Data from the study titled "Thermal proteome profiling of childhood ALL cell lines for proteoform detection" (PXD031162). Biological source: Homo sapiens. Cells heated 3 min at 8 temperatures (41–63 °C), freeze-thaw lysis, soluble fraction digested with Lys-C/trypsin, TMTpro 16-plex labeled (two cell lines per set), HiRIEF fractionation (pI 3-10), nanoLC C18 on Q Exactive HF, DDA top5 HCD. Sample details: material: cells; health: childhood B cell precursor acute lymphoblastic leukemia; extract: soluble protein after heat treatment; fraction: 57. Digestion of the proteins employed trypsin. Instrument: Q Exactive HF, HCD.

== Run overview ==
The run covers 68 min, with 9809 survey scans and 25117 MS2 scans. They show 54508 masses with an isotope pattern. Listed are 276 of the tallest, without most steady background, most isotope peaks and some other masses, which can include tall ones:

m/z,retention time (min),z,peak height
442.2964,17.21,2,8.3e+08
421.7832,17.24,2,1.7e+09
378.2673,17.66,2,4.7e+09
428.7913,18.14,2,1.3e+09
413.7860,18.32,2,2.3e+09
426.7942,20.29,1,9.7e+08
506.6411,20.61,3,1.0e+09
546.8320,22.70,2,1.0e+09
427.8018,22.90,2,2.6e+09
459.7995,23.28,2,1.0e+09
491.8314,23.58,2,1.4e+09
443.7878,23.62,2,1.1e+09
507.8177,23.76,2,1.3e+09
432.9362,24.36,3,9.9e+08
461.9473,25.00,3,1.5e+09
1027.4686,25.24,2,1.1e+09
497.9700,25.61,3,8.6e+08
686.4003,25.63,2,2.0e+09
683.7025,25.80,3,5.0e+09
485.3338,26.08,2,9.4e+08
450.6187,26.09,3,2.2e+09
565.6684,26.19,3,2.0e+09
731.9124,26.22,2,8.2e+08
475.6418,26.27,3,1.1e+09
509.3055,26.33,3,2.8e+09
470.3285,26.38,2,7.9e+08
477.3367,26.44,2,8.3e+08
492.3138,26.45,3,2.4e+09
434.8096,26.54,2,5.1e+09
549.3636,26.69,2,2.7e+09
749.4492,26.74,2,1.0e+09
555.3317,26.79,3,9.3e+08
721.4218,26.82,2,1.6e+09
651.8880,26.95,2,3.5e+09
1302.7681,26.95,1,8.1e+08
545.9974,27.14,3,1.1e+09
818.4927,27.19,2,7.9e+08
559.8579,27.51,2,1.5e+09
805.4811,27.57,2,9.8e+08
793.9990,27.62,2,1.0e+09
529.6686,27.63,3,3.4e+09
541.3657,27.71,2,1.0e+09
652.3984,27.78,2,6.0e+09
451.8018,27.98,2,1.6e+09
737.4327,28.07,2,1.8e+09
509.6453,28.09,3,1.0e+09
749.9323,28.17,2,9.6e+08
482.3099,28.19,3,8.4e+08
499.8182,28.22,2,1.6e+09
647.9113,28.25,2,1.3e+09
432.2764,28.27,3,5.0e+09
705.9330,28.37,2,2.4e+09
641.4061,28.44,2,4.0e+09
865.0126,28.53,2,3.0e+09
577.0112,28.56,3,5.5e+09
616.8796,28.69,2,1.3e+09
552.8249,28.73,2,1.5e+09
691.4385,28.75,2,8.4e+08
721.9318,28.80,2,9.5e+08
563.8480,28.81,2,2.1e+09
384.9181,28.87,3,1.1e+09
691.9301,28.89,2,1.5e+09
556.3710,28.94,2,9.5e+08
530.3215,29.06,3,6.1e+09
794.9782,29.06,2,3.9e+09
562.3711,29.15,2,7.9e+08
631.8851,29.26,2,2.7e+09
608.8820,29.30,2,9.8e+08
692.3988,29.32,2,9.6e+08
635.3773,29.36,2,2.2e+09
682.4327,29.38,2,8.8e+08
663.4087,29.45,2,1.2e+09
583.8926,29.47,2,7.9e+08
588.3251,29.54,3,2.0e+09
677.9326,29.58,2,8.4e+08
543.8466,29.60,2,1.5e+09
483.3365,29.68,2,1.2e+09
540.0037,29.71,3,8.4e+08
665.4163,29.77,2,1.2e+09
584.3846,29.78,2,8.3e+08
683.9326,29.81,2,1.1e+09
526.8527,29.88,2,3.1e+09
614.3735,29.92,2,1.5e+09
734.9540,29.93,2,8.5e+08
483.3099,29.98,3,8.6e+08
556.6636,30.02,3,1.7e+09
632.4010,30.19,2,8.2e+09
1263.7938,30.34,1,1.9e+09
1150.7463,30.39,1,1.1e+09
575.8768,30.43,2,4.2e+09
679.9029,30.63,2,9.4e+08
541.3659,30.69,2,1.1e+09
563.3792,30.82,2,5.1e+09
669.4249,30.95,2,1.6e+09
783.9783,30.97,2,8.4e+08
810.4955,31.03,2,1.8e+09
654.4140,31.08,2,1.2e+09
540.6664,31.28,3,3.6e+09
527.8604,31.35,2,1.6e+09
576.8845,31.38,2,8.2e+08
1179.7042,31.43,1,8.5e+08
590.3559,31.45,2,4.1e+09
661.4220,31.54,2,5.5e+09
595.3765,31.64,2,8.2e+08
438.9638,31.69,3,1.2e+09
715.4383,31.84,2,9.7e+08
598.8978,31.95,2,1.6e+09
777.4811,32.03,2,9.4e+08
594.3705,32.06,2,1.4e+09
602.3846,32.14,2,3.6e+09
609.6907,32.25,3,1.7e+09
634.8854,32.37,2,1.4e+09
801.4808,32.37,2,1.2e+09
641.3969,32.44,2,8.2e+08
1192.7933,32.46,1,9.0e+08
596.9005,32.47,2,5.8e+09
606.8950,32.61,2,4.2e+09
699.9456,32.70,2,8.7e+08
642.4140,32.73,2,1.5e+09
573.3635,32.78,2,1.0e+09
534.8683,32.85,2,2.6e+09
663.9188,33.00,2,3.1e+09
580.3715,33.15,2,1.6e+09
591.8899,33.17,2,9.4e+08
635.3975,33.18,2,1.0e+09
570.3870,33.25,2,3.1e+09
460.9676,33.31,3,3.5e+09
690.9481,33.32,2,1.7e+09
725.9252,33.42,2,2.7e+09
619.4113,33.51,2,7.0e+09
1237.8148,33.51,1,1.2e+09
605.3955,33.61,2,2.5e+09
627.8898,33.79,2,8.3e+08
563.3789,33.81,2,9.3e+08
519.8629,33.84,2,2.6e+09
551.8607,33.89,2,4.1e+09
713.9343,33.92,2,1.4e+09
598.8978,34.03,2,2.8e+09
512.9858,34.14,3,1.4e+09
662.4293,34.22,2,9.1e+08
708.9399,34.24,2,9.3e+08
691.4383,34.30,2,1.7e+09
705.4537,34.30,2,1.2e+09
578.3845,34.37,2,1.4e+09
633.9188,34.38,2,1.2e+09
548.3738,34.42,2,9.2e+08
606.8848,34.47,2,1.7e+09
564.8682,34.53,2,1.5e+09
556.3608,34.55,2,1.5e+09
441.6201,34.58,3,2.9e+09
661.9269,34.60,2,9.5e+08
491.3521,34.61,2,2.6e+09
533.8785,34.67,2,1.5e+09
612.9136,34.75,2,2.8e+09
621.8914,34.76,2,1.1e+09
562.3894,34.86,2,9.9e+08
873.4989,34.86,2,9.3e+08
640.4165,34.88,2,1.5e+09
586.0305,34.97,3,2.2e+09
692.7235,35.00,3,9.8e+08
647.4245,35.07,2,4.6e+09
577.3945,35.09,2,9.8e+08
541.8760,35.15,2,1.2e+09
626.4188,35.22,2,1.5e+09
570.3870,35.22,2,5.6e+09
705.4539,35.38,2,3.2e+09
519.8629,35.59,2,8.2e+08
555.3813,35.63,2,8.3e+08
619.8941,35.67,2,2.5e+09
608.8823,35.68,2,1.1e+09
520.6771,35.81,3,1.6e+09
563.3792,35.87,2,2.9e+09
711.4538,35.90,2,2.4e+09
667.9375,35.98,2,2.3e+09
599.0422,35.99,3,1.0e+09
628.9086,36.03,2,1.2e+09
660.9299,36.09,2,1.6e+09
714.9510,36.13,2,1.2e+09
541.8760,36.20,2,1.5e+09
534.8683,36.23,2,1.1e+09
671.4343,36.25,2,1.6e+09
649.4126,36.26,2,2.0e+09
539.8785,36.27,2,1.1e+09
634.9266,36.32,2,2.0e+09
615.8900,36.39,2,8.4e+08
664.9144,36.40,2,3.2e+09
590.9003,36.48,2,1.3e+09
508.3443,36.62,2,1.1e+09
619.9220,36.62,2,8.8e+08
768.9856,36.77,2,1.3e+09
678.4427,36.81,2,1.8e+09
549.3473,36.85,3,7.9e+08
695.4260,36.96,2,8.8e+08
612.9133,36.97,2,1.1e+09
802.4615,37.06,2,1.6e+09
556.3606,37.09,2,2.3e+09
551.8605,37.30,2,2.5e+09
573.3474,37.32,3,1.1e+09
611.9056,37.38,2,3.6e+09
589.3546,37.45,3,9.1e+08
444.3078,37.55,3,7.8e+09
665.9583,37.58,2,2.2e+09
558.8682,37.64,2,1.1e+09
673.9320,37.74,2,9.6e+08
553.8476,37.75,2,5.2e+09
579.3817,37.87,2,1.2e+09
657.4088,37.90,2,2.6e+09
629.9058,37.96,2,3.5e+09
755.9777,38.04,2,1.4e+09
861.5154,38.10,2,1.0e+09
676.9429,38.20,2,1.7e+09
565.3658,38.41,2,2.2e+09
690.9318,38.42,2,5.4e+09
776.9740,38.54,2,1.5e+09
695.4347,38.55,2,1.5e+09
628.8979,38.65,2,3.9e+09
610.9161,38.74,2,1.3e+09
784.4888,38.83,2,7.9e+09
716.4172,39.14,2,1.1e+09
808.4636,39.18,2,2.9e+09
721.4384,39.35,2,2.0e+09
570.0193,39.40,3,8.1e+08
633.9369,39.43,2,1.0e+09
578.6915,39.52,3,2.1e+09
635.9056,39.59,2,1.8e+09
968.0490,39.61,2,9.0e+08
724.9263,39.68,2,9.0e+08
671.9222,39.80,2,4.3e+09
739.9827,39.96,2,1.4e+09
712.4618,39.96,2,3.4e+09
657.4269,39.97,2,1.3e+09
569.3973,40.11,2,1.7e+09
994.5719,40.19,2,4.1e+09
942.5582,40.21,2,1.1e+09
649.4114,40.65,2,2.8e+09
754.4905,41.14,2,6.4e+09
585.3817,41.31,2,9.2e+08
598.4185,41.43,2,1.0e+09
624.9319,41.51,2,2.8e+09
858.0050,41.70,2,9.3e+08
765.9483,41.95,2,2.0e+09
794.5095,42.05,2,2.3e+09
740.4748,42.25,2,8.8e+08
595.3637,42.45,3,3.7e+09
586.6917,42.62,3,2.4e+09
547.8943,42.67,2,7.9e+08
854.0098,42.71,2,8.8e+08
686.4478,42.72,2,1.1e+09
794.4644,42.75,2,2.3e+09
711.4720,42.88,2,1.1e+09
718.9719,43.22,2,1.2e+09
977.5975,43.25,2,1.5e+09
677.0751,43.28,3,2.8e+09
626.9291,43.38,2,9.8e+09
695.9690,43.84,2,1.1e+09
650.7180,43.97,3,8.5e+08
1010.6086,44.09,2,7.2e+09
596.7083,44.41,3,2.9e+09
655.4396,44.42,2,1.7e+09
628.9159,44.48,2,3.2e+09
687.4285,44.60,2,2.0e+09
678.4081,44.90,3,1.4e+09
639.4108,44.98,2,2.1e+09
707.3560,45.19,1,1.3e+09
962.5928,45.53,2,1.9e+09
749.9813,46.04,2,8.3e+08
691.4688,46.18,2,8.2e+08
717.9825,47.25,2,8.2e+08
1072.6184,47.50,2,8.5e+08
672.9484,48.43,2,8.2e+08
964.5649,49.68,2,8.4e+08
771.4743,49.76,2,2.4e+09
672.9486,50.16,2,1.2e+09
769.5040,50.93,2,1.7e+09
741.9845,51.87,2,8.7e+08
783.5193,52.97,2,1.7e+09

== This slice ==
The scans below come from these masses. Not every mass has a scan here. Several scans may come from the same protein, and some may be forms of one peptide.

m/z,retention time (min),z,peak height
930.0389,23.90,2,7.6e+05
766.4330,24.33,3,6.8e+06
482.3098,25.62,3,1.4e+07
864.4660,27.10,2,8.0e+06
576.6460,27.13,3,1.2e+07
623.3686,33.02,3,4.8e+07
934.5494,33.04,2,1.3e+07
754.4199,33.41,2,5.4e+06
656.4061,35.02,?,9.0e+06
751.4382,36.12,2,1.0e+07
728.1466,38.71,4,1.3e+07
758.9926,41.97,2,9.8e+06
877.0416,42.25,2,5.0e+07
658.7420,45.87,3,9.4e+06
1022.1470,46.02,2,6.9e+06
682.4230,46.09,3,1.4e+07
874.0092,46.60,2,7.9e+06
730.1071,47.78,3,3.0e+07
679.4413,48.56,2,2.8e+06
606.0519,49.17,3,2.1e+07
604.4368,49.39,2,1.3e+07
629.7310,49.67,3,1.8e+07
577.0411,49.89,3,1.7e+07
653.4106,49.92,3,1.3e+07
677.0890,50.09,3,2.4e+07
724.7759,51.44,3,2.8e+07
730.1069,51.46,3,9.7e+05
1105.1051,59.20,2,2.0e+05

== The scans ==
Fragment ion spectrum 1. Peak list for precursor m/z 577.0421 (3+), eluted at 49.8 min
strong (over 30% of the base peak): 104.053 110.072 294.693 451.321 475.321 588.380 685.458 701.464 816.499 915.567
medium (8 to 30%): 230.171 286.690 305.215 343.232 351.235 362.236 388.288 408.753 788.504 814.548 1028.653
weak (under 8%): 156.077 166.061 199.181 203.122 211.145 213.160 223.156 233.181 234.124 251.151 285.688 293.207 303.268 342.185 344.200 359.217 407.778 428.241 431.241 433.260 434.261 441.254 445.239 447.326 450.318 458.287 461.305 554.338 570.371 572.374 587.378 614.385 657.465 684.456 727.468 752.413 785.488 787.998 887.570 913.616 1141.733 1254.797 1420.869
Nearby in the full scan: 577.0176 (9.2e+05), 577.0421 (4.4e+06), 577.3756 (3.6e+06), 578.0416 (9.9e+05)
Putative IDs:
1. [+304.2071]-GLPLMVIIHK[+304.2071]: firm
From: Thioredoxin domain-containing protein 12 (TXNDC12, O95881)
Fragment assignments:
* 104.053 = immonium M
* 110.072 = immonium H
* 211.145 = internal-LP
* 213.160 = internal-VI
* 223.156 = internal-IH-28
* 251.151 = internal-IH
* 294.693 = y2^2
* 305.215 = cleaved tag
* 342.185 = internal-PLM
* 344.200 = internal-LMV
* 351.235 = y3^2
* 362.236 = b1
* 407.778 = y4^2
* 441.254 = internal-PLMV
* 447.326 = a2
* 451.321 = y1
* 475.321 = b2
* 554.338 = internal-PLMVI
* 570.371 = y2-18
* 572.374 = b3
* 588.380 = y2
* 657.465 = a4
* 685.458 = b4
* 701.464 = y3
* 788.504 = a5
* 814.548 = y4
* 816.499 = b5
* 887.570 = a6
* 913.616 = y5
* 915.567 = b6
* 1028.653 = b7
* 1141.733 = b8
* 1254.797 = y8

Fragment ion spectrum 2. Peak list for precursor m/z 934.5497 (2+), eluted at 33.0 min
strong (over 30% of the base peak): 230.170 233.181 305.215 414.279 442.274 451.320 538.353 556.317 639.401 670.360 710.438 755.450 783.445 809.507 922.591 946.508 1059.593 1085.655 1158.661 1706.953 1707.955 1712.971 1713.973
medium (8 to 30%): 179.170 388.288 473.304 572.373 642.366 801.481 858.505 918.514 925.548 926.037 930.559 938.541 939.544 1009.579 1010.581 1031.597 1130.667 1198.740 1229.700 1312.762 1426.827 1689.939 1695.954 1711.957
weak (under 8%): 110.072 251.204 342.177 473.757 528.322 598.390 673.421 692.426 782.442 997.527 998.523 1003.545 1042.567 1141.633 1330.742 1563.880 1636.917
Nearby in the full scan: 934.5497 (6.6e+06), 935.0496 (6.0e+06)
Putative IDs:
1. [+304.2071]-HNNLYLVATSK[+304.2071]: firm
From: AP-1 complex subunit mu-1 (AP1M1, Q9BXS5)
Fragment assignments:
* 110.072 = immonium H
* 305.215 = cleaved tag
* 342.177 = internal-NNL
* 414.279 = a1
* 442.274 = b1
* 451.320 = y1
* 473.757 = b5^2
* 528.322 = a2
* 538.353 = y2
* 556.317 = b2
* 639.401 = y3
* 642.366 = a3
* 670.360 = b3
* 692.426 = y4-18
* 710.438 = y4
* 755.450 = a4
* 783.445 = b4
* 809.507 = y5
* 918.514 = a5
* 922.591 = y6
* 925.548 = p-18^2
* 926.037 = p-17^2
* 946.508 = b5
* 1031.597 = a6
* 1042.567 = b6-17
* 1059.593 = b6
* 1085.655 = y7
* 1130.667 = a7
* 1141.633 = b7-17
* 1158.661 = b7
* 1198.740 = y8
* 1229.700 = b8
* 1330.742 = b9
* 1426.827 = y10

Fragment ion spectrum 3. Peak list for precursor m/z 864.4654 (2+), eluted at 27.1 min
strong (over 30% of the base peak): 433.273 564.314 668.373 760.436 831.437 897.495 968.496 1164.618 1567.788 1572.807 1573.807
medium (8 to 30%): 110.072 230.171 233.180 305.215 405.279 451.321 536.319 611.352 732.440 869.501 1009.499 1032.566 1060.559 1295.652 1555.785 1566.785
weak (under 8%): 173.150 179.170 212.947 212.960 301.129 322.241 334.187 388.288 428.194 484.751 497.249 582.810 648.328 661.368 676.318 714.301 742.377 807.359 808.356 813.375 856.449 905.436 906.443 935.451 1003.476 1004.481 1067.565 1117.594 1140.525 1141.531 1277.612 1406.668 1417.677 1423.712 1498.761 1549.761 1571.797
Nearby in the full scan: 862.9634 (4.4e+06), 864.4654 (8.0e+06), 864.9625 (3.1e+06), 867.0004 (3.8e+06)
Putative IDs:
1. [+304.2071]-QMPVHYGC[+57.0215]K[+304.2071]: firm
From: 2-oxoisovalerate dehydrogenase subunit alpha, mitochondrial (BCKDHA, P12694)
Fragment assignments:
* 110.072 = immonium H
* 301.129 = internal-HY
* 305.215 = cleaved tag
* 334.187 = internal-PVH
* 405.279 = a1
* 433.273 = b1
* 451.321 = y1
* 484.751 = y5^2
* 497.249 = internal-PVHY
* 536.319 = a2
* 564.314 = b2
* 582.810 = y7^2
* 611.352 = y2
* 648.328 = y8^2
* 661.368 = b3
* 668.373 = y3
* 714.301 = internal-PVHYGC[+57.0215]
* 732.440 = a4
* 760.436 = b4
* 831.437 = y4
* 869.501 = a5
* 897.495 = b5
* 968.496 = y5
* 1032.566 = a6
* 1060.559 = b6
* 1067.565 = y6
* 1164.618 = y7
* 1277.612 = b8
* 1295.652 = y8

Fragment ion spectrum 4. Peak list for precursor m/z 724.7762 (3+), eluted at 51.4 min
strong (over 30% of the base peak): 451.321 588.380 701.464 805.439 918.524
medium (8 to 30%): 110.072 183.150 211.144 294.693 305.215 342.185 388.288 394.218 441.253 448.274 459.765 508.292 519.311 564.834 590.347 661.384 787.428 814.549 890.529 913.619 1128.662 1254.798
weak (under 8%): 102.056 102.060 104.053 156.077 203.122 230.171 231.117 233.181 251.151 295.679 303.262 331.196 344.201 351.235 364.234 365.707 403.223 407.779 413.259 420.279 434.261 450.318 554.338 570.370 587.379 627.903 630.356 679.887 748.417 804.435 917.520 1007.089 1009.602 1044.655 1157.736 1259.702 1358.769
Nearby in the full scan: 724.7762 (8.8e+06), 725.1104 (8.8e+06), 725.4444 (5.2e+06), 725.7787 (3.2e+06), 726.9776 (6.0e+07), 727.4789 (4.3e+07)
Compared with scan 1, this peptide measures about 443.20 Da heavier. Shared peaks include that scan's y2, y2^2, y3, y3^2, y4, y4^2, y5 and y8. Shifted by that mass: that scan's b1 to 805.439 (b6 here), b2 to 918.524 (b7 here), b4 to 1128.662 (b9 here), b5 to 1259.702 (b10 here), b6 to 1358.769 (b11 here).
Putative IDs:
1. [+304.2071]-E[+14.0157]AAASGLPLMVIIHK[+304.2071]: good
From: Thioredoxin domain-containing protein 12 (TXNDC12, O95881)
Fragment assignments:
* 104.053 = immonium M
* 110.072 = immonium H
* 183.150 = internal-LP-28
* 203.122 = internal-MV-28
* 211.144 = internal-LP
* 231.117 = internal-MV
* 251.151 = internal-IH
* 294.693 = y2^2
* 305.215 = cleaved tag
* 342.185 = internal-PLM
* 344.201 = internal-LMV
* 351.235 = y3^2
* 364.234 = internal-IIH
* 407.779 = y4^2
* 420.279 = a1
* 441.253 = internal-PLMV
* 448.274 = b1
* 451.321 = y1
* 519.311 = b2
* 554.338 = internal-PLMVI
* 570.370 = y2-18
* 588.380 = y2
* 590.347 = b3
* 627.903 = y8^2
* 661.384 = b4
* 701.464 = y3
* 748.417 = b5
* 787.428 = b6-18
* 805.439 = b6
* 814.549 = y4
* 890.529 = a7
* 913.619 = y5
* 918.524 = b7
* 1044.655 = y6
* 1128.662 = b9
* 1157.736 = y7
* 1254.798 = y8
* 1259.702 = b10
* 1358.769 = b11

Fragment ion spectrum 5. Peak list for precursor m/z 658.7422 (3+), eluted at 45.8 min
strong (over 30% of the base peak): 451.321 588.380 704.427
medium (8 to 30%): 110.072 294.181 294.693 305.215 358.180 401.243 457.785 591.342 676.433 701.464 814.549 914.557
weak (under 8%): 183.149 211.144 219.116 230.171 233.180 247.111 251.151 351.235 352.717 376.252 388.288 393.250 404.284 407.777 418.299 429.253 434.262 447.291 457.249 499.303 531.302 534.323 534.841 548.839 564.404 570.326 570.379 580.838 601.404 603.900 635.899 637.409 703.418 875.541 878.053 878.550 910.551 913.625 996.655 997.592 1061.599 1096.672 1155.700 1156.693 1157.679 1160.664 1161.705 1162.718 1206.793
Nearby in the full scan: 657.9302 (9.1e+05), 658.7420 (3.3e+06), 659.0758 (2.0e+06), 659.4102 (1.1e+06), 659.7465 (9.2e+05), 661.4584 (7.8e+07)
Compared with scan 1, this peptide measures about 245.10 Da heavier. Recurring here: scan 1's y1, y2, y2^2, y3, y3^2, y4, y4^2 and y5. Moved by the same mass: that scan's b5 to 1061.599 (b8 here), b6 to 1160.664 (b9 here).
Putative IDs:
1. [+304.2071]-AASGLPLM[+15.9949]VIIHK[+304.2071]: firm
From: Thioredoxin domain-containing protein 12 (TXNDC12, O95881)
Fragment assignments:
* 110.072 = immonium H
* 183.149 = internal-LP-28
* 211.144 = internal-LP
* 219.116 = internal-M[+15.9949]V-28
* 247.111 = internal-M[+15.9949]V
* 251.151 = internal-IH
* 294.693 = y2^2
* 305.215 = cleaved tag
* 351.235 = y3^2
* 358.180 = internal-PLM[+15.9949]
* 376.252 = b1
* 407.777 = y4^2
* 447.291 = b2
* 451.321 = y1
* 457.249 = internal-PLM[+15.9949]V
* 534.323 = b3
* 588.380 = y2
* 591.342 = b4
* 603.900 = y8-64^2
* 635.899 = y8^2
* 637.409 = p-64^3
* 676.433 = a5
* 701.464 = y3
* 704.427 = b5
* 814.549 = y4
* 913.625 = y5
* 914.557 = b7
* 996.655 = y6-64
* 1061.599 = b8
* 1096.672 = b9-64
* 1160.664 = b9
* 1206.793 = y8-64

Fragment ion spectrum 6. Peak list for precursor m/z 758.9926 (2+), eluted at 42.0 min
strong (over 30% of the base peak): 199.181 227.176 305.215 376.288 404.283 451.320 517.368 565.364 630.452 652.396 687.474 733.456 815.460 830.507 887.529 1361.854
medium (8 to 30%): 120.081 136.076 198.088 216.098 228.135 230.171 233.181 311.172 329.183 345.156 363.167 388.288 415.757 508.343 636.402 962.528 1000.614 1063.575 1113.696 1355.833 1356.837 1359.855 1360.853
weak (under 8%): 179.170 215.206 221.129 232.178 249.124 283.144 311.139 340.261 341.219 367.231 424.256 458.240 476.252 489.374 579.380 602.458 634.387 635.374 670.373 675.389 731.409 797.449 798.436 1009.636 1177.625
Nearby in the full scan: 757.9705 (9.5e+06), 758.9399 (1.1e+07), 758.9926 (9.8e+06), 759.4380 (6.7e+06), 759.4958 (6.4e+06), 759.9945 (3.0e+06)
Putative IDs:
1. [+304.2071]-VLLGPPGAGK[+304.2071]: firm
From: Adenylate kinase 2, mitochondrial (AK2, P54819)
Fragment assignments:
* 199.181 = internal-LL-28
* 227.176 = internal-LL
* 305.215 = cleaved tag
* 367.231 = y5^2
* 376.288 = a1
* 404.283 = b1
* 415.757 = y6^2
* 451.320 = y1
* 489.374 = a2
* 508.343 = y2
* 517.368 = b2
* 579.380 = y3
* 602.458 = a3
* 630.452 = b3
* 636.402 = y4
* 687.474 = b4
* 733.456 = y5
* 830.507 = y6
* 887.529 = y7
* 1000.614 = y8
* 1009.636 = b8
* 1113.696 = y9

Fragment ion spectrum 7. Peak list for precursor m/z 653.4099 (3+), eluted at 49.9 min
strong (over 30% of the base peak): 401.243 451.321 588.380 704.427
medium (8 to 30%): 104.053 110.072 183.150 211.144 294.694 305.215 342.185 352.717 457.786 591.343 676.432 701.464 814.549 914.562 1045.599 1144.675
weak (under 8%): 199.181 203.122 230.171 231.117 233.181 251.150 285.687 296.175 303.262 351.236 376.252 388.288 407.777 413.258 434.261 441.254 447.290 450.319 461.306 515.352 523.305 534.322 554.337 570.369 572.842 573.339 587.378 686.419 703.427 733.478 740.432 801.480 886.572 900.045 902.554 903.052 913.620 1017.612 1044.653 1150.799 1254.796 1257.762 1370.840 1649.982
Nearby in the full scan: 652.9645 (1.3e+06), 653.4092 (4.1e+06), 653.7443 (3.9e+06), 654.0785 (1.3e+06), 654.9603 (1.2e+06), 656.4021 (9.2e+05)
Against scan 5, this peptide measures about 16.00 Da lighter. Recurring here: that scan's y1, y2, y2^2, y3, y3^2, y4, y4^2 and y5. Shifted by that mass: that scan's b8 to 1045.599, b9 to 1144.675.
Putative IDs:
1. [+304.2071]-AASGLPLMVIIHK[+304.2071]: firm
From: Thioredoxin domain-containing protein 12 (TXNDC12, O95881)
Fragment assignments:
* 104.053 = immonium M
* 110.072 = immonium H
* 183.150 = internal-LP-28
* 203.122 = internal-MV-28
* 211.144 = internal-LP
* 231.117 = internal-MV
* 251.150 = internal-IH
* 294.694 = y2^2
* 305.215 = cleaved tag
* 342.185 = internal-PLM
* 351.236 = y3^2
* 376.252 = b1
* 407.777 = y4^2
* 441.254 = internal-PLMV
* 447.290 = b2
* 451.321 = y1
* 534.322 = b3
* 554.337 = internal-PLMVI
* 570.369 = y2-18
* 588.380 = y2
* 591.343 = b4
* 676.432 = a5
* 686.419 = b5-18
* 701.464 = y3
* 704.427 = b5
* 801.480 = b6
* 814.549 = y4
* 886.572 = a7
* 913.620 = y5
* 914.562 = b7
* 1017.612 = a8
* 1044.653 = y6
* 1045.599 = b8
* 1144.675 = b9
* 1254.796 = y8
* 1257.762 = b10
* 1370.840 = b11

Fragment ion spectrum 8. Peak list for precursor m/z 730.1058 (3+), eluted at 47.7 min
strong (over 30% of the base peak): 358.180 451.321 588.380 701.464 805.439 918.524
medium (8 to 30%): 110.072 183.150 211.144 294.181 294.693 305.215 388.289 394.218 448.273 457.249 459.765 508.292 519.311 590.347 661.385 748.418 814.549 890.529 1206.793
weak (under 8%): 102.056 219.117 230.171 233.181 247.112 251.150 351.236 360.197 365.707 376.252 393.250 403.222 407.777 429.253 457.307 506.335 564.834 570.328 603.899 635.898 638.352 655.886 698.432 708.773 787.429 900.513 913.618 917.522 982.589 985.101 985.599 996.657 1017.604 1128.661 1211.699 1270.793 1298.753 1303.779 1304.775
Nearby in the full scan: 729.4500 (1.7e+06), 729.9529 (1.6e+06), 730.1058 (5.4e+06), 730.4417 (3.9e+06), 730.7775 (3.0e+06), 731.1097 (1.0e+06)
Relative to scan 4, the neutral mass is about 15.99 Da heavier. The peaks in common include that scan's y1, y2, y2^2, y3, y3^2, y4, y4^2 and y5. Moved by the same mass, divided by the ion's charge: that scan's y8 to 1270.793, y8^2 to 635.898.
Putative IDs:
1. [+304.2071]-E[+14.0157]AAASGLPLM[+15.9949]VIIHK[+304.2071]: good
From: Thioredoxin domain-containing protein 12 (TXNDC12, O95881)
Fragment assignments:
* 110.072 = immonium H
* 183.150 = internal-LP-28
* 211.144 = internal-LP
* 219.117 = internal-M[+15.9949]V-28
* 247.112 = internal-M[+15.9949]V
* 251.150 = internal-IH
* 294.693 = y2^2
* 305.215 = cleaved tag
* 351.236 = y3^2
* 358.180 = internal-PLM[+15.9949]
* 360.197 = internal-LM[+15.9949]V
* 407.777 = y4^2
* 448.273 = b1
* 451.321 = y1
* 457.249 = internal-PLM[+15.9949]V
* 457.307 = y5^2
* 519.311 = b2
* 588.380 = y2
* 590.347 = b3
* 603.899 = y8-64^2
* 635.898 = y8^2
* 661.385 = b4
* 701.464 = y3
* 708.773 = p-64^3
* 748.418 = b5
* 787.429 = b6-18
* 805.439 = b6
* 814.549 = y4
* 890.529 = a7
* 900.513 = b7-18
* 913.618 = y5
* 918.524 = b7
* 996.657 = y6-64
* 1128.661 = b9
* 1206.793 = y8-64
* 1211.699 = b10-64
* 1270.793 = y8

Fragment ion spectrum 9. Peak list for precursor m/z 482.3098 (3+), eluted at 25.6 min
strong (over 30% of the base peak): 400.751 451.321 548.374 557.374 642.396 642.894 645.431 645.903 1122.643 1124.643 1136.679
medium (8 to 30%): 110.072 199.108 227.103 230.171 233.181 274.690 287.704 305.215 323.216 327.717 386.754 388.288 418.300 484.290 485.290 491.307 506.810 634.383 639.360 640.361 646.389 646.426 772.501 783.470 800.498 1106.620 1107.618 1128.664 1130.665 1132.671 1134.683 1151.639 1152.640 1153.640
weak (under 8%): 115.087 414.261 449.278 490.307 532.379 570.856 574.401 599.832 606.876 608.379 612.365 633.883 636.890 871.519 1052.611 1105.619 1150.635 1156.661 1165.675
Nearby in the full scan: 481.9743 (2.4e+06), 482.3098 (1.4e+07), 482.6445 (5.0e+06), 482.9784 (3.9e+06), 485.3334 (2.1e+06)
Putative IDs:
1. [+304.2071]-LRPEPPK[+304.2071]: good
From: Bromodomain-containing protein 4 (BRD4, O60885) (or a close relative)
Fragment assignments:
* 274.690 = y2^2
* 287.704 = b2^2
* 305.215 = cleaved tag
* 323.216 = y3^2
* 327.717 = b3-17^2
* 400.751 = b4^2
* 418.300 = b1
* 449.278 = b5^2
* 451.321 = y1
* 548.374 = y2
* 557.374 = b2-17
* 574.401 = b2
* 645.431 = y3
* 772.501 = a4
* 783.470 = b4-17
* 800.498 = b4
* 871.519 = y5

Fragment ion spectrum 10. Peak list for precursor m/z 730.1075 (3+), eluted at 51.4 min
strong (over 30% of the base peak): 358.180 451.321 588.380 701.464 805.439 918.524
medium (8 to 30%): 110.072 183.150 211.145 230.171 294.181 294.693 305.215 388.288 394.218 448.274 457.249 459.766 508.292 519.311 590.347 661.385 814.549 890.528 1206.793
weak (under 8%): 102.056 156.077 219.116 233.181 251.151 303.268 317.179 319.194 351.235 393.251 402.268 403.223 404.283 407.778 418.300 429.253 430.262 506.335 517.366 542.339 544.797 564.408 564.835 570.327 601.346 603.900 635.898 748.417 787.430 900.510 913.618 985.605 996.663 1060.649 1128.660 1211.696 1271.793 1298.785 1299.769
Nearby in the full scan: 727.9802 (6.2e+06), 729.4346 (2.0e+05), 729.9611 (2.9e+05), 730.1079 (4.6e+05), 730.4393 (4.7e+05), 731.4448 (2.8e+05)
Same precursor as scan 8, but 4 min later. Shared peaks include that scan's y2, y2^2, y3, y3^2, y4, y4^2, y5 and y8^2.
Putative IDs:
1. [+304.2071]-E[+14.0157]AAASGLPLM[+15.9949]VIIHK[+304.2071]: good
From: Thioredoxin domain-containing protein 12 (TXNDC12, O95881)
Fragment assignments:
* 110.072 = immonium H
* 183.150 = internal-LP-28
* 211.145 = internal-LP
* 251.151 = internal-IH
* 294.693 = y2^2
* 305.215 = cleaved tag
* 351.235 = y3^2
* 358.180 = internal-PLM[+15.9949]
* 407.778 = y4^2
* 448.274 = b1
* 451.321 = y1
* 457.249 = internal-PLM[+15.9949]V
* 519.311 = b2
* 588.380 = y2
* 590.347 = b3
* 603.900 = y8-64^2
* 635.898 = y8^2
* 661.385 = b4
* 701.464 = y3
* 748.417 = b5
* 787.430 = b6-18
* 805.439 = b6
* 814.549 = y4
* 890.528 = a7
* 900.510 = b7-18
* 913.618 = y5
* 918.524 = b7
* 1060.649 = y6
* 1128.660 = b9
* 1206.793 = y8-64
* 1211.696 = b10-64

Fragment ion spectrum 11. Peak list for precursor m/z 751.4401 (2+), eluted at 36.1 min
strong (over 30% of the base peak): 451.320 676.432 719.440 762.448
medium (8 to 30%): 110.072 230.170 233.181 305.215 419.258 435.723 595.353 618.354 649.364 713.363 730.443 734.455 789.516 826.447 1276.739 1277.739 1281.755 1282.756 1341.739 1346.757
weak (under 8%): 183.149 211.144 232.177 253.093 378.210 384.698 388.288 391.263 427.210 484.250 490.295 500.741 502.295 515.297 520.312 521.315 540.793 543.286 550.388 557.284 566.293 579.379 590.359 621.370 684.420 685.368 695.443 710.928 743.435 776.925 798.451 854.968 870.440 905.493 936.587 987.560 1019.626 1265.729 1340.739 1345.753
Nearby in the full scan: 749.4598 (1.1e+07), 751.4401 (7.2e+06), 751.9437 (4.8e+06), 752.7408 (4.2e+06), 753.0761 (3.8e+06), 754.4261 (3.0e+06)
Putative IDs:
1. [+304.2071]-NM[+15.9949]FLPQK[+304.2071]: firm
From: Cullin-5 (CUL5, Q93034)
Fragment assignments:
* 305.215 = cleaved tag
* 391.263 = a1
* 419.258 = b1
* 451.320 = y1
* 502.295 = b2-64
* 566.293 = b2
* 579.379 = y2
* 649.364 = b3-64
* 676.432 = y3
* 685.368 = a3
* 713.363 = b3
* 719.440 = p-64^2
* 762.448 = b4-64
* 789.516 = y4
* 798.451 = a4
* 826.447 = b4
* 905.493 = b5-18
* 936.587 = y5
* 987.560 = b6-64
* 1019.626 = y6-64

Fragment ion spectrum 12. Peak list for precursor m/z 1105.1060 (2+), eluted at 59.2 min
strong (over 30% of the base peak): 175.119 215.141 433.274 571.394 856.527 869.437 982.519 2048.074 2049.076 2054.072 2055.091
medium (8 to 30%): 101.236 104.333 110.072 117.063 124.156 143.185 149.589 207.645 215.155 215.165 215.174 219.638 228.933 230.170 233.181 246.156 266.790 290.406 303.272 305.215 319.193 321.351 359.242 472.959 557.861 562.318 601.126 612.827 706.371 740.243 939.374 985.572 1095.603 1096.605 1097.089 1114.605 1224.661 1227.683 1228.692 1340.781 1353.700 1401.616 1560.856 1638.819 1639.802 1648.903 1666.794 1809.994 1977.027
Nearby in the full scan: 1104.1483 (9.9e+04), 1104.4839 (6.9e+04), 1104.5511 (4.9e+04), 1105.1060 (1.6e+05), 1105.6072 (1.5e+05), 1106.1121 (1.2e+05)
Putative IDs:
1. [+304.2071]-QESGYLIEEIGDVLLAR: firm
From: Rho guanine nucleotide exchange factor 1 (ARHGEF1, Q92888)
Fragment assignments:
* 175.119 = y1
* 246.156 = y2
* 305.215 = cleaved tag
* 359.242 = y3
* 433.274 = b1
* 562.318 = b2
* 571.394 = y5
* 706.371 = b4
* 856.527 = y8
* 869.437 = b5
* 982.519 = b6
* 985.572 = y9
* 1095.603 = b7
* 1096.605 = p-17^2
* 1114.605 = y10
* 1340.781 = y12
* 1353.700 = b9
* 1560.856 = y14
* 1638.819 = b12

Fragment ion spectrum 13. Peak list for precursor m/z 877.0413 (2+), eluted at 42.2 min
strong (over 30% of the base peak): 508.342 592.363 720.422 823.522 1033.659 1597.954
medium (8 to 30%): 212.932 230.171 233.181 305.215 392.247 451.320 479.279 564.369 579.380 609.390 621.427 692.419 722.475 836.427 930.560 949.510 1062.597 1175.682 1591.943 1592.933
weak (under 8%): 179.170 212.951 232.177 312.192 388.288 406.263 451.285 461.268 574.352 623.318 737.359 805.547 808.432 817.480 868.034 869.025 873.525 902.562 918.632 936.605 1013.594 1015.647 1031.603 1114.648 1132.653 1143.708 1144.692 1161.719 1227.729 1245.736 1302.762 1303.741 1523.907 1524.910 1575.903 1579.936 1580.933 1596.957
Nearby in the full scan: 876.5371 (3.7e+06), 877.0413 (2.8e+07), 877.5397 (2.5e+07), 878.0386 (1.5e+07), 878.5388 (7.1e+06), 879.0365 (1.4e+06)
Putative IDs:
1. [+304.2071]-SSLQPITTLGK[+304.2071]: firm
From: Inactive tyrosine-protein kinase 7 (PTK7, Q13308)
Fragment assignments:
* 305.215 = cleaved tag
* 312.192 = internal-PIT
* 392.247 = b1
* 451.285 = a2
* 451.320 = y1
* 461.268 = b2-18
* 479.279 = b2
* 508.342 = y2
* 564.369 = a3
* 574.352 = b3-18
* 592.363 = b3
* 621.427 = y3
* 720.422 = b4
* 722.475 = y4
* 817.480 = b5
* 823.522 = y5
* 868.034 = p-18^2
* 902.562 = a6
* 930.560 = b6
* 936.605 = y6
* 1013.594 = b7-18
* 1015.647 = y7-18
* 1031.603 = b7
* 1033.659 = y7
* 1114.648 = b8-18
* 1132.653 = b8
* 1143.708 = y8-18
* 1144.692 = y8-17
* 1161.719 = y8
* 1227.729 = b9-18
* 1245.736 = b9
* 1302.762 = b10

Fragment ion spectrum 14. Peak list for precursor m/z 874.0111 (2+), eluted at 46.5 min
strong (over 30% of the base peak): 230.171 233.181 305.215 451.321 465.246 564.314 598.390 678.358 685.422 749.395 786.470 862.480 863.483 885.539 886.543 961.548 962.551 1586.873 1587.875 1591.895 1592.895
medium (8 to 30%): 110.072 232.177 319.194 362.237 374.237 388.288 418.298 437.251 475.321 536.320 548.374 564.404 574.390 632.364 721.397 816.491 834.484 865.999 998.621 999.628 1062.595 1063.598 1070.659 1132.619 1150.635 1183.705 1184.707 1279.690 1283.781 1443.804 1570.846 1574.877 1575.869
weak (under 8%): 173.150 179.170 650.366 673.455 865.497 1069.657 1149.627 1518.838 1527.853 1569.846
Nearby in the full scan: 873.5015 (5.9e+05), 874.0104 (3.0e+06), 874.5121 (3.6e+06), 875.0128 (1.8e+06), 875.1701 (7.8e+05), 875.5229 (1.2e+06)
Putative IDs:
1. [+304.2071]-C[+57.0215]VNALVTSFK[+304.2071]: firm
From: Cullin-5 (CUL5, Q93034)
Fragment assignments:
* 305.215 = cleaved tag
* 437.251 = a1
* 451.321 = y1
* 465.246 = b1
* 536.320 = a2
* 564.314 = b2
* 598.390 = y2
* 650.366 = a3
* 678.358 = b3
* 685.422 = y3
* 721.397 = a4
* 749.395 = b4
* 786.470 = y4
* 834.484 = a5
* 862.480 = b5
* 865.497 = p-17^2
* 885.539 = y5
* 961.548 = b6
* 998.621 = y6
* 999.628 = y6 iso1
* 1062.595 = b7
* 1069.657 = y7
* 1149.627 = b8
* 1183.705 = y8

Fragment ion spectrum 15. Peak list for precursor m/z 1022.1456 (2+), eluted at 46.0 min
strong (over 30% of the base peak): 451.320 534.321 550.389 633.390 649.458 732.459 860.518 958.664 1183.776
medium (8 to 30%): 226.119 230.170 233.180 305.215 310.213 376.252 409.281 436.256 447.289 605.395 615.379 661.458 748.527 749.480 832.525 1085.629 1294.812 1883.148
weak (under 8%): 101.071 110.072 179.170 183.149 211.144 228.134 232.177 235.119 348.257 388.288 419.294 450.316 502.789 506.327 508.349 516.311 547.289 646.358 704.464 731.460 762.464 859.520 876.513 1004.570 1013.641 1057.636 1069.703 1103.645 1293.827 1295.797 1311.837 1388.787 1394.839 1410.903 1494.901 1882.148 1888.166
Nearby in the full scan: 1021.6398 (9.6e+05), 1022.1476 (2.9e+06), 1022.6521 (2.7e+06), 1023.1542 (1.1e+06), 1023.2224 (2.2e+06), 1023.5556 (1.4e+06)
Putative IDs:
1. [+304.2071]-AASVVQPQPLVVVK[+304.2071]: firm
From: Bromodomain-containing protein 4 (BRD4, O60885)
Fragment assignments:
* 101.071 = immonium Q
* 183.149 = internal-PL-28
* 211.144 = internal-PL
* 226.119 = internal-QP
* 228.134 = internal-VQ
* 305.215 = cleaved tag
* 310.213 = internal-PLV
* 348.257 = a1
* 376.252 = b1
* 409.281 = internal-PLVV
* 419.294 = a2
* 436.256 = internal-PQPL
* 447.289 = b2
* 451.320 = y1
* 506.327 = a3
* 508.349 = internal-PLVVV
* 516.311 = b3-18
* 534.321 = b3
* 550.389 = y2
* 605.395 = a4
* 615.379 = b4-18
* 633.390 = b4
* 649.458 = y3
* 704.464 = a5
* 732.459 = b5
* 748.527 = y4
* 832.525 = a6
* 860.518 = b6
* 958.664 = y6
* 1013.641 = p-17^2
* 1057.636 = a8
* 1069.703 = y7-17
* 1085.629 = b8
* 1183.776 = y8
* 1294.812 = y9-17
* 1311.837 = y9
* 1394.839 = b11
* 1410.903 = y10

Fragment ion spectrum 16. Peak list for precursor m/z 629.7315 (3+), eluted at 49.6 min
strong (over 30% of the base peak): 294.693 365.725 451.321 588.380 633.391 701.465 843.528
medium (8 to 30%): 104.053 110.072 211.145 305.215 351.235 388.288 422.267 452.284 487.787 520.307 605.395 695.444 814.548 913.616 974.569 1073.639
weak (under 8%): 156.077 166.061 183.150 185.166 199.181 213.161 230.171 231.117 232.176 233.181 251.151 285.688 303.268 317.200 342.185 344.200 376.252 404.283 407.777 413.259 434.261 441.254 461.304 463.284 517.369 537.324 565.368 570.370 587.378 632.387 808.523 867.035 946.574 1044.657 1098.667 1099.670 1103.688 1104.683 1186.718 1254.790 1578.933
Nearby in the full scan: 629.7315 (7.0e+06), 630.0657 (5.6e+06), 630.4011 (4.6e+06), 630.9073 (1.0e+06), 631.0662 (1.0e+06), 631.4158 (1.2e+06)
Compared with scan 7, the neutral mass is about 71.04 Da lighter. Recurring here: that scan's y2^2, y3, y3^2, y4, y4^2, y5, y6 and y8. Moved by the same mass: that scan's b3 to 463.284 (b2 here), b4 to 520.307 (b3 here), b5 to 633.391 (b4 here), b7 to 843.528 (b6 here), b8 to 974.569 (b7 here).
Putative IDs:
1. [+304.2071]-ASGLPLMVIIHK[+304.2071]: firm
From: Thioredoxin domain-containing protein 12 (TXNDC12, O95881)
Fragment assignments:
* 104.053 = immonium M
* 110.072 = immonium H
* 183.150 = internal-LP-28
* 185.166 = internal-VI-28
* 211.145 = internal-LP
* 213.161 = internal-VI
* 231.117 = internal-MV
* 251.151 = internal-IH
* 294.693 = y2^2
* 305.215 = cleaved tag
* 342.185 = internal-PLM
* 344.200 = internal-LMV
* 351.235 = y3^2
* 376.252 = b1
* 407.777 = y4^2
* 441.254 = internal-PLMV
* 451.321 = y1
* 463.284 = b2
* 520.307 = b3
* 570.370 = y2-18
* 588.380 = y2
* 605.395 = a4
* 633.391 = b4
* 701.465 = y3
* 814.548 = y4
* 843.528 = b6
* 913.616 = y5
* 946.574 = a7
* 974.569 = b7
* 1044.657 = y6
* 1073.639 = b8
* 1186.718 = b9
* 1254.790 = y8

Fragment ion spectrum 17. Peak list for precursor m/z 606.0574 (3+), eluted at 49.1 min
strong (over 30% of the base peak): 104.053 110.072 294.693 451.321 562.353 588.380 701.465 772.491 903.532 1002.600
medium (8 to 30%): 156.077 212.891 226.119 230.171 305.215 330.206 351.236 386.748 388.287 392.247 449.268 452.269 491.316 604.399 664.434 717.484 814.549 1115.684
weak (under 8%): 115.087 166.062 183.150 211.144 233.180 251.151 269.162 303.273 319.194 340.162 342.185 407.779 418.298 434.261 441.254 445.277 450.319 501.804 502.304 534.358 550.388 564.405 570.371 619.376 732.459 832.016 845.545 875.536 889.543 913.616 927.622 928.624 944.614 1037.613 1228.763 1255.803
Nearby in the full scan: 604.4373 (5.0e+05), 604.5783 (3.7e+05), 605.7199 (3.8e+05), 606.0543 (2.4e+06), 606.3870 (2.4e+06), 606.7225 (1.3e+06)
Relative to scan 16, this peptide measures about 71.02 Da lighter. The peaks in common include scan 16's y1, y2, y2^2, y3, y3^2, y4, y4^2 and y5. Moved by the same mass: scan 16's b6 to 772.491 (b5 here), b7 to 903.532 (b6 here), b8 to 1002.600 (b7 here), b9 to 1115.684 (b8 here).
Putative IDs:
1. [+304.2071]-SGLPLMVIIHK[+304.2071]: good
From: Thioredoxin domain-containing protein 12 (TXNDC12, O95881)
Fragment assignments:
* 104.053 = immonium M
* 110.072 = immonium H
* 183.150 = internal-LP-28
* 211.144 = internal-LP
* 251.151 = internal-IH
* 294.693 = y2^2
* 305.215 = cleaved tag
* 342.185 = internal-PLM
* 351.236 = y3^2
* 392.247 = b1
* 407.779 = y4^2
* 441.254 = internal-PLMV
* 449.268 = b2
* 451.321 = y1
* 534.358 = a3
* 562.353 = b3
* 570.371 = y2-18
* 588.380 = y2
* 701.465 = y3
* 772.491 = b5
* 814.549 = y4
* 875.536 = a6
* 903.532 = b6
* 913.616 = y5
* 1002.600 = b7
* 1115.684 = b8
* 1228.763 = b9

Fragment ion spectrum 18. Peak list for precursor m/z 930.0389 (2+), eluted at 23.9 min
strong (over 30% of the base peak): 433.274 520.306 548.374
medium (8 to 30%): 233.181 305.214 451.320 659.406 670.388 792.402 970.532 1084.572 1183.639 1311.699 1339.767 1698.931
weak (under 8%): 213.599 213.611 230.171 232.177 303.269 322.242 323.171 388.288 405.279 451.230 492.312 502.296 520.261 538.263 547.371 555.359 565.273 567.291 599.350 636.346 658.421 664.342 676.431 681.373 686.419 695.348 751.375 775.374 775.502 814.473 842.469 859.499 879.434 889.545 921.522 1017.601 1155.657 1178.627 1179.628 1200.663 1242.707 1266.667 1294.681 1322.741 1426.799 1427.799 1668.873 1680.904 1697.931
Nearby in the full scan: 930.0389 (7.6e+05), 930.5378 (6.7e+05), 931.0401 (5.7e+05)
Putative IDs:
1. [+304.2071]-QSPPQQNVQPK[+304.2071]: firm
From: Bromodomain-containing protein 4 (BRD4, O60885)
Fragment assignments:
* 305.214 = cleaved tag
* 323.171 = internal-PPQ
* 405.279 = a1
* 433.274 = b1
* 451.230 = internal-PPQQ
* 451.320 = y1
* 492.312 = a2
* 502.296 = b2-18
* 520.306 = b2
* 548.374 = y2
* 565.273 = internal-PPQQN
* 567.291 = internal-PQQNV
* 599.350 = b3-18
* 658.421 = y3-18
* 659.406 = y3-17
* 664.342 = internal-PPQQNV
* 670.388 = y9^2
* 676.431 = y3
* 695.348 = internal-PQQNVQ
* 775.502 = y4
* 814.473 = a5
* 842.469 = b5
* 889.545 = y5
* 921.522 = p-17^2
* 970.532 = b6
* 1017.601 = y6
* 1084.572 = b7
* 1183.639 = b8
* 1242.707 = y8
* 1294.681 = b9-17
* 1311.699 = b9
* 1322.741 = y9-17
* 1339.767 = y9
* 1426.799 = y10
* 1427.799 = y10 iso1

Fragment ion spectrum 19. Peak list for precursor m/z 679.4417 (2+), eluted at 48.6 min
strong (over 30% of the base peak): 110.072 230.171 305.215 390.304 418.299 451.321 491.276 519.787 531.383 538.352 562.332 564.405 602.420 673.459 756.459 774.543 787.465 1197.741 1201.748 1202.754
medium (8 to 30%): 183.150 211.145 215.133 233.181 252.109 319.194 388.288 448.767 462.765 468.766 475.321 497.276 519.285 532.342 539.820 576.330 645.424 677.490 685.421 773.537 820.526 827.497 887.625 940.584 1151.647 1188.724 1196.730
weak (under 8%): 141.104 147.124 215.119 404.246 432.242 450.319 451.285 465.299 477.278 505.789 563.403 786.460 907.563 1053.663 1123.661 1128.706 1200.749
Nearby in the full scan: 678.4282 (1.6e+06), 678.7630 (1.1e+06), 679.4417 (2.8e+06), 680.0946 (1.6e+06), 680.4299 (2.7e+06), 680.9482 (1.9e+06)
Putative IDs:
1. [+304.2071]-ILAAFSK[+304.2071]: firm
From: Adenylate kinase 2, mitochondrial (AK2, P54819) (or a close relative)
Fragment assignments:
* 305.215 = cleaved tag
* 390.304 = a1
* 418.299 = b1
* 451.321 = y1
* 531.383 = b2
* 538.352 = y2
* 602.420 = b3
* 673.459 = b4
* 685.421 = y3
* 756.459 = y4
* 820.526 = b5
* 827.497 = y5
* 907.563 = b6
* 940.584 = y6

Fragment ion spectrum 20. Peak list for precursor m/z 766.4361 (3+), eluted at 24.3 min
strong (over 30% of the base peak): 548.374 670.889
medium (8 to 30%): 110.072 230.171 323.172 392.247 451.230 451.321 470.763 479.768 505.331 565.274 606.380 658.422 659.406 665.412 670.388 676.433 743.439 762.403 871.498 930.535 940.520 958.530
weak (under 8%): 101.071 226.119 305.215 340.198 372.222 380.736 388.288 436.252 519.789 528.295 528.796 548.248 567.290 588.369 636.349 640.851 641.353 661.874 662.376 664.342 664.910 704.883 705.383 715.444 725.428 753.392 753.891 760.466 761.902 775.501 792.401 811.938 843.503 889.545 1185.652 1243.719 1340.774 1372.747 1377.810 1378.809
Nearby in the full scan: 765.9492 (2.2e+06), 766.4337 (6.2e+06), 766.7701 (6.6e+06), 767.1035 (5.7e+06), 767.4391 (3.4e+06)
Against scan 18, the neutral mass is about 438.22 Da heavier. The peaks in common include scan 18's y1, y2, y3, y4, y5 and y9^2. Moved by the same mass: scan 18's b1 to 871.498 (b5 here), b2 to 958.530 (b6 here).
Putative IDs:
1. [+304.2071]-SLTHQSPPQQNVQPK[+304.2071]: firm
From: Bromodomain-containing protein 4 (BRD4, O60885)
Fragment assignments:
* 101.071 = immonium Q
* 110.072 = immonium H
* 226.119 = internal-PQ
* 305.215 = cleaved tag
* 323.172 = internal-PPQ
* 372.222 = b4^2
* 392.247 = b1
* 436.252 = b5^2
* 451.230 = internal-PPQQ
* 451.321 = y1
* 470.763 = b6-18^2
* 479.768 = b6^2
* 505.331 = b2
* 528.295 = b7^2
* 528.796 = b7^2 iso1
* 548.374 = y2
* 565.274 = internal-PPQQN
* 567.290 = internal-PQQNV
* 588.369 = b3-18
* 606.380 = b3
* 640.851 = b9^2
* 641.353 = b9^2 iso1
* 658.422 = y3-18
* 659.406 = y3-17
* 661.874 = y9-17^2
* 664.342 = internal-PPQQNV
* 670.388 = y9^2
* 670.889 = y9^2 iso1
* 676.433 = y3
* 704.883 = b10^2
* 705.383 = b10^2 iso1
* 715.444 = a4
* 725.428 = b4-18
* 743.439 = b4
* 753.392 = b11-17^2
* 753.891 = b11-17^2 iso1
* 761.902 = b11^2
* 775.501 = y4
* 843.503 = a5
* 871.498 = b5
* 889.545 = y5
* 930.535 = a6
* 940.520 = b6-18
* 958.530 = b6

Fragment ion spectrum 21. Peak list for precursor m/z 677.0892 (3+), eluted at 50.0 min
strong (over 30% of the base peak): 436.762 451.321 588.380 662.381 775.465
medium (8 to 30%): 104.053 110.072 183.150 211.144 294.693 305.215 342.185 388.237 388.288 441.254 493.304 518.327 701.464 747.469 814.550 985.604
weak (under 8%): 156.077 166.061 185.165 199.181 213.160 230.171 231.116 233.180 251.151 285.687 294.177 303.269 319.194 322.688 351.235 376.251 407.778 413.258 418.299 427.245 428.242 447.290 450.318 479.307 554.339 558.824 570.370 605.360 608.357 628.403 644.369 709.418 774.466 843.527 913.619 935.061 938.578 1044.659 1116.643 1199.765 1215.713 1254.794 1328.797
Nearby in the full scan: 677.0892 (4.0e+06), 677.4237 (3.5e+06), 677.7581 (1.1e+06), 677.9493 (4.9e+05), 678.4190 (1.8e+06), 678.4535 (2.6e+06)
Compared with scan 7, this peptide measures about 71.04 Da heavier. Recurring here: scan 7's y2^2, y3, y3^2, y4, y4^2, y5, y6 and y8. Moved by the same mass: scan 7's b3 to 605.360 (b4 here), b4 to 662.381 (b5 here), b5 to 775.465 (b6 here), b7 to 985.604 (b8 here), b8 to 1116.643 (b9 here).
Putative IDs:
1. [+304.2071]-AAASGLPLMVIIHK[+304.2071]: firm
From: Thioredoxin domain-containing protein 12 (TXNDC12, O95881)
Fragment assignments:
* 104.053 = immonium M
* 110.072 = immonium H
* 183.150 = internal-LP-28
* 185.165 = internal-VI-28
* 211.144 = internal-LP
* 213.160 = internal-VI
* 231.116 = internal-MV
* 251.151 = internal-IH
* 294.693 = y2^2
* 305.215 = cleaved tag
* 342.185 = internal-PLM
* 351.235 = y3^2
* 376.251 = b1
* 407.778 = y4^2
* 441.254 = internal-PLMV
* 447.290 = b2
* 451.321 = y1
* 518.327 = b3
* 554.339 = internal-PLMVI
* 570.370 = y2-18
* 588.380 = y2
* 605.360 = b4
* 644.369 = b5-18
* 662.381 = b5
* 701.464 = y3
* 747.469 = y11-18^2
* 775.465 = b6
* 814.550 = y4
* 913.619 = y5
* 985.604 = b8
* 1044.659 = y6
* 1116.643 = b9
* 1215.713 = b10
* 1254.794 = y8
* 1328.797 = b11

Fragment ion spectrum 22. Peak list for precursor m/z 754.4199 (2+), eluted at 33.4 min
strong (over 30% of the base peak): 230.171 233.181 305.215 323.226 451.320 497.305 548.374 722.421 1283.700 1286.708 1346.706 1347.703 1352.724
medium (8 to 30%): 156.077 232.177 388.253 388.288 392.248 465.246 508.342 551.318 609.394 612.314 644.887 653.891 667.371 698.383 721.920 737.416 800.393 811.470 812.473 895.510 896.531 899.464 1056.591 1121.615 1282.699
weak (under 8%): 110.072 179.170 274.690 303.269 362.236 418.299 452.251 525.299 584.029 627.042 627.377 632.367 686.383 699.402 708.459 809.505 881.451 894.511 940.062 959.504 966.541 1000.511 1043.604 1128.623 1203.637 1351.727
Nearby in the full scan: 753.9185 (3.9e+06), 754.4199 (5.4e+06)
Putative IDs:
1. [+304.2071]-C[+57.0215]FSTVTGK[+304.2071]: good
From: WD40 repeat-containing protein SMU1 (SMU1, Q2TAY7)
Fragment assignments:
* 305.215 = cleaved tag
* 451.320 = y1
* 465.246 = b1
* 508.342 = y2
* 609.394 = y3
* 612.314 = b2
* 708.459 = y4
* 800.393 = b4
* 809.505 = y5
* 881.451 = b5-18
* 896.531 = y6
* 899.464 = b5
* 1000.511 = b6
* 1043.604 = y7

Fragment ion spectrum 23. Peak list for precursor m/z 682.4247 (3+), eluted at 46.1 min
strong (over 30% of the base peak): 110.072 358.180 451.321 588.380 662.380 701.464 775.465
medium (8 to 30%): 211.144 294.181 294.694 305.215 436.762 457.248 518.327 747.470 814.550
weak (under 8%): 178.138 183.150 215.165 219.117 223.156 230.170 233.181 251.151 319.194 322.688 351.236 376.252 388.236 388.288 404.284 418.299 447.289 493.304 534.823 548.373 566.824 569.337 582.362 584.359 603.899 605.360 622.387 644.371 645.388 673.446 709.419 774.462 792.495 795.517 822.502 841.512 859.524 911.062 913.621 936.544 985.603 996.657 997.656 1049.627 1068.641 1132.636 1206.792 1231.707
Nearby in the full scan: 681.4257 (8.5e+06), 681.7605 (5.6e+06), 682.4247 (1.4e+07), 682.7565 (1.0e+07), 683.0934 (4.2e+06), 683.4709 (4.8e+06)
Compared with scan 21, this peptide measures about 16.01 Da heavier. The peaks in common include scan 21's b8, y1, y2, y2^2, y3, y3^2, y4 and y5. Moved by the same mass: that scan's b9 to 1132.636, b10 to 1231.707.
Putative IDs:
1. [+304.2071]-AAASGLPLM[+15.9949]VIIHK[+304.2071]: good
From: Thioredoxin domain-containing protein 12 (TXNDC12, O95881)
Fragment assignments:
* 110.072 = immonium H
* 183.150 = internal-LP-28
* 211.144 = internal-LP
* 223.156 = internal-IH-28
* 251.151 = internal-IH
* 294.694 = y2^2
* 305.215 = cleaved tag
* 351.236 = y3^2
* 358.180 = internal-PLM[+15.9949]
* 376.252 = b1
* 447.289 = b2
* 451.321 = y1
* 457.248 = internal-PLM[+15.9949]V
* 518.327 = b3
* 588.380 = y2
* 605.360 = b4
* 644.371 = b5-18
* 662.380 = b5
* 701.464 = y3
* 747.470 = a6
* 775.465 = b6
* 814.550 = y4
* 913.621 = y5
* 985.603 = b8
* 996.657 = y6-64
* 997.656 = y6-64 iso1
* 1068.641 = b9-64
* 1132.636 = b9
* 1206.792 = y8-64
* 1231.707 = b10

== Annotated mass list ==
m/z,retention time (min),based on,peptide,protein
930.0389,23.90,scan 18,[+304.2071]-QSPPQQNVQPK[+304.2071],BRD4
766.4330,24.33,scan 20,[+304.2071]-SLTHQSPPQQNVQPK[+304.2071],BRD4
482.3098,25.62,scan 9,[+304.2071]-LRPEPPK[+304.2071],BRD4 (or a close relative)
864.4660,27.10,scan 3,[+304.2071]-QMPVHYGC[+57.0215]K[+304.2071],BCKDHA
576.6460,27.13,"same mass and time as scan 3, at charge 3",[+304.2071]-QMPVHYGC[+57.0215]K[+304.2071],BCKDHA
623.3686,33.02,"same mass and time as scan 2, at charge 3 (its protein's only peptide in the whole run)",[+304.2071]-HNNLYLVATSK[+304.2071],AP1M1 (rests on one peptide)
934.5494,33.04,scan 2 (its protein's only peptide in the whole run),[+304.2071]-HNNLYLVATSK[+304.2071],AP1M1 (rests on one peptide)
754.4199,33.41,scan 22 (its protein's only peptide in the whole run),[+304.2071]-C[+57.0215]FSTVTGK[+304.2071],SMU1 (rests on one peptide)
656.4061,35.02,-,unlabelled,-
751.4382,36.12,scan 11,[+304.2071]-NM[+15.9949]FLPQK[+304.2071],CUL5
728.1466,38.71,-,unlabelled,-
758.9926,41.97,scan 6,[+304.2071]-VLLGPPGAGK[+304.2071],AK2
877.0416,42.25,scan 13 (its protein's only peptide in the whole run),[+304.2071]-SSLQPITTLGK[+304.2071],PTK7 (rests on one peptide)
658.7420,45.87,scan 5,[+304.2071]-AASGLPLM[+15.9949]VIIHK[+304.2071],TXNDC12
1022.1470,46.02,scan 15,[+304.2071]-AASVVQPQPLVVVK[+304.2071],BRD4
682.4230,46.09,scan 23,[+304.2071]-AAASGLPLM[+15.9949]VIIHK[+304.2071],TXNDC12
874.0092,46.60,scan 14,[+304.2071]-C[+57.0215]VNALVTSFK[+304.2071],CUL5
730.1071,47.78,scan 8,[+304.2071]-E[+14.0157]AAASGLPLM[+15.9949]VIIHK[+304.2071],TXNDC12
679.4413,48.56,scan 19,[+304.2071]-ILAAFSK[+304.2071],AK2 (or a close relative)
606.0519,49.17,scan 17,[+304.2071]-SGLPLMVIIHK[+304.2071],TXNDC12
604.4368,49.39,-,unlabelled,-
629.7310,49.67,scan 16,[+304.2071]-ASGLPLMVIIHK[+304.2071],TXNDC12
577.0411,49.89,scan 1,[+304.2071]-GLPLMVIIHK[+304.2071],TXNDC12
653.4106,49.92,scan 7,[+304.2071]-AASGLPLMVIIHK[+304.2071],TXNDC12
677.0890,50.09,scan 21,[+304.2071]-AAASGLPLMVIIHK[+304.2071],TXNDC12
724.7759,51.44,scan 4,[+304.2071]-E[+14.0157]AAASGLPLMVIIHK[+304.2071],TXNDC12
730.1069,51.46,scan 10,[+304.2071]-E[+14.0157]AAASGLPLM[+15.9949]VIIHK[+304.2071],TXNDC12
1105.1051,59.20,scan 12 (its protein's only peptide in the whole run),[+304.2071]-QESGYLIEEIGDVLLAR,ARHGEF1 (rests on one peptide)

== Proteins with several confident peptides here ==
- Scans 1, 4, 5, 7, 8, 10, 16, 17, 21 and 23: 6 peptides of Thioredoxin domain-containing protein 12 (TXNDC12, O95881). These scans cover residues 49-63 of its 172 residues.
- Scans 6 and 19: 2 peptides of Adenylate kinase 2, mitochondrial (AK2, P54819). These scans cover residues 19-28 and 223-229 of its 239 residues. 1 of the peptides could also come from a close relative.
- Scans 9, 15, 18 and 20: 4 peptides of Bromodomain-containing protein 4 (BRD4, O60885). These scans cover residues 1078-1092, 1098-1111 and 1129-1135 of its 1362 residues. 1 of the peptides could also come from a close relative.
- Scans 11 and 14: 2 peptides of Cullin-5 (CUL5, Q93034). These scans cover residues 265-274 and 744-750 of its 780 residues.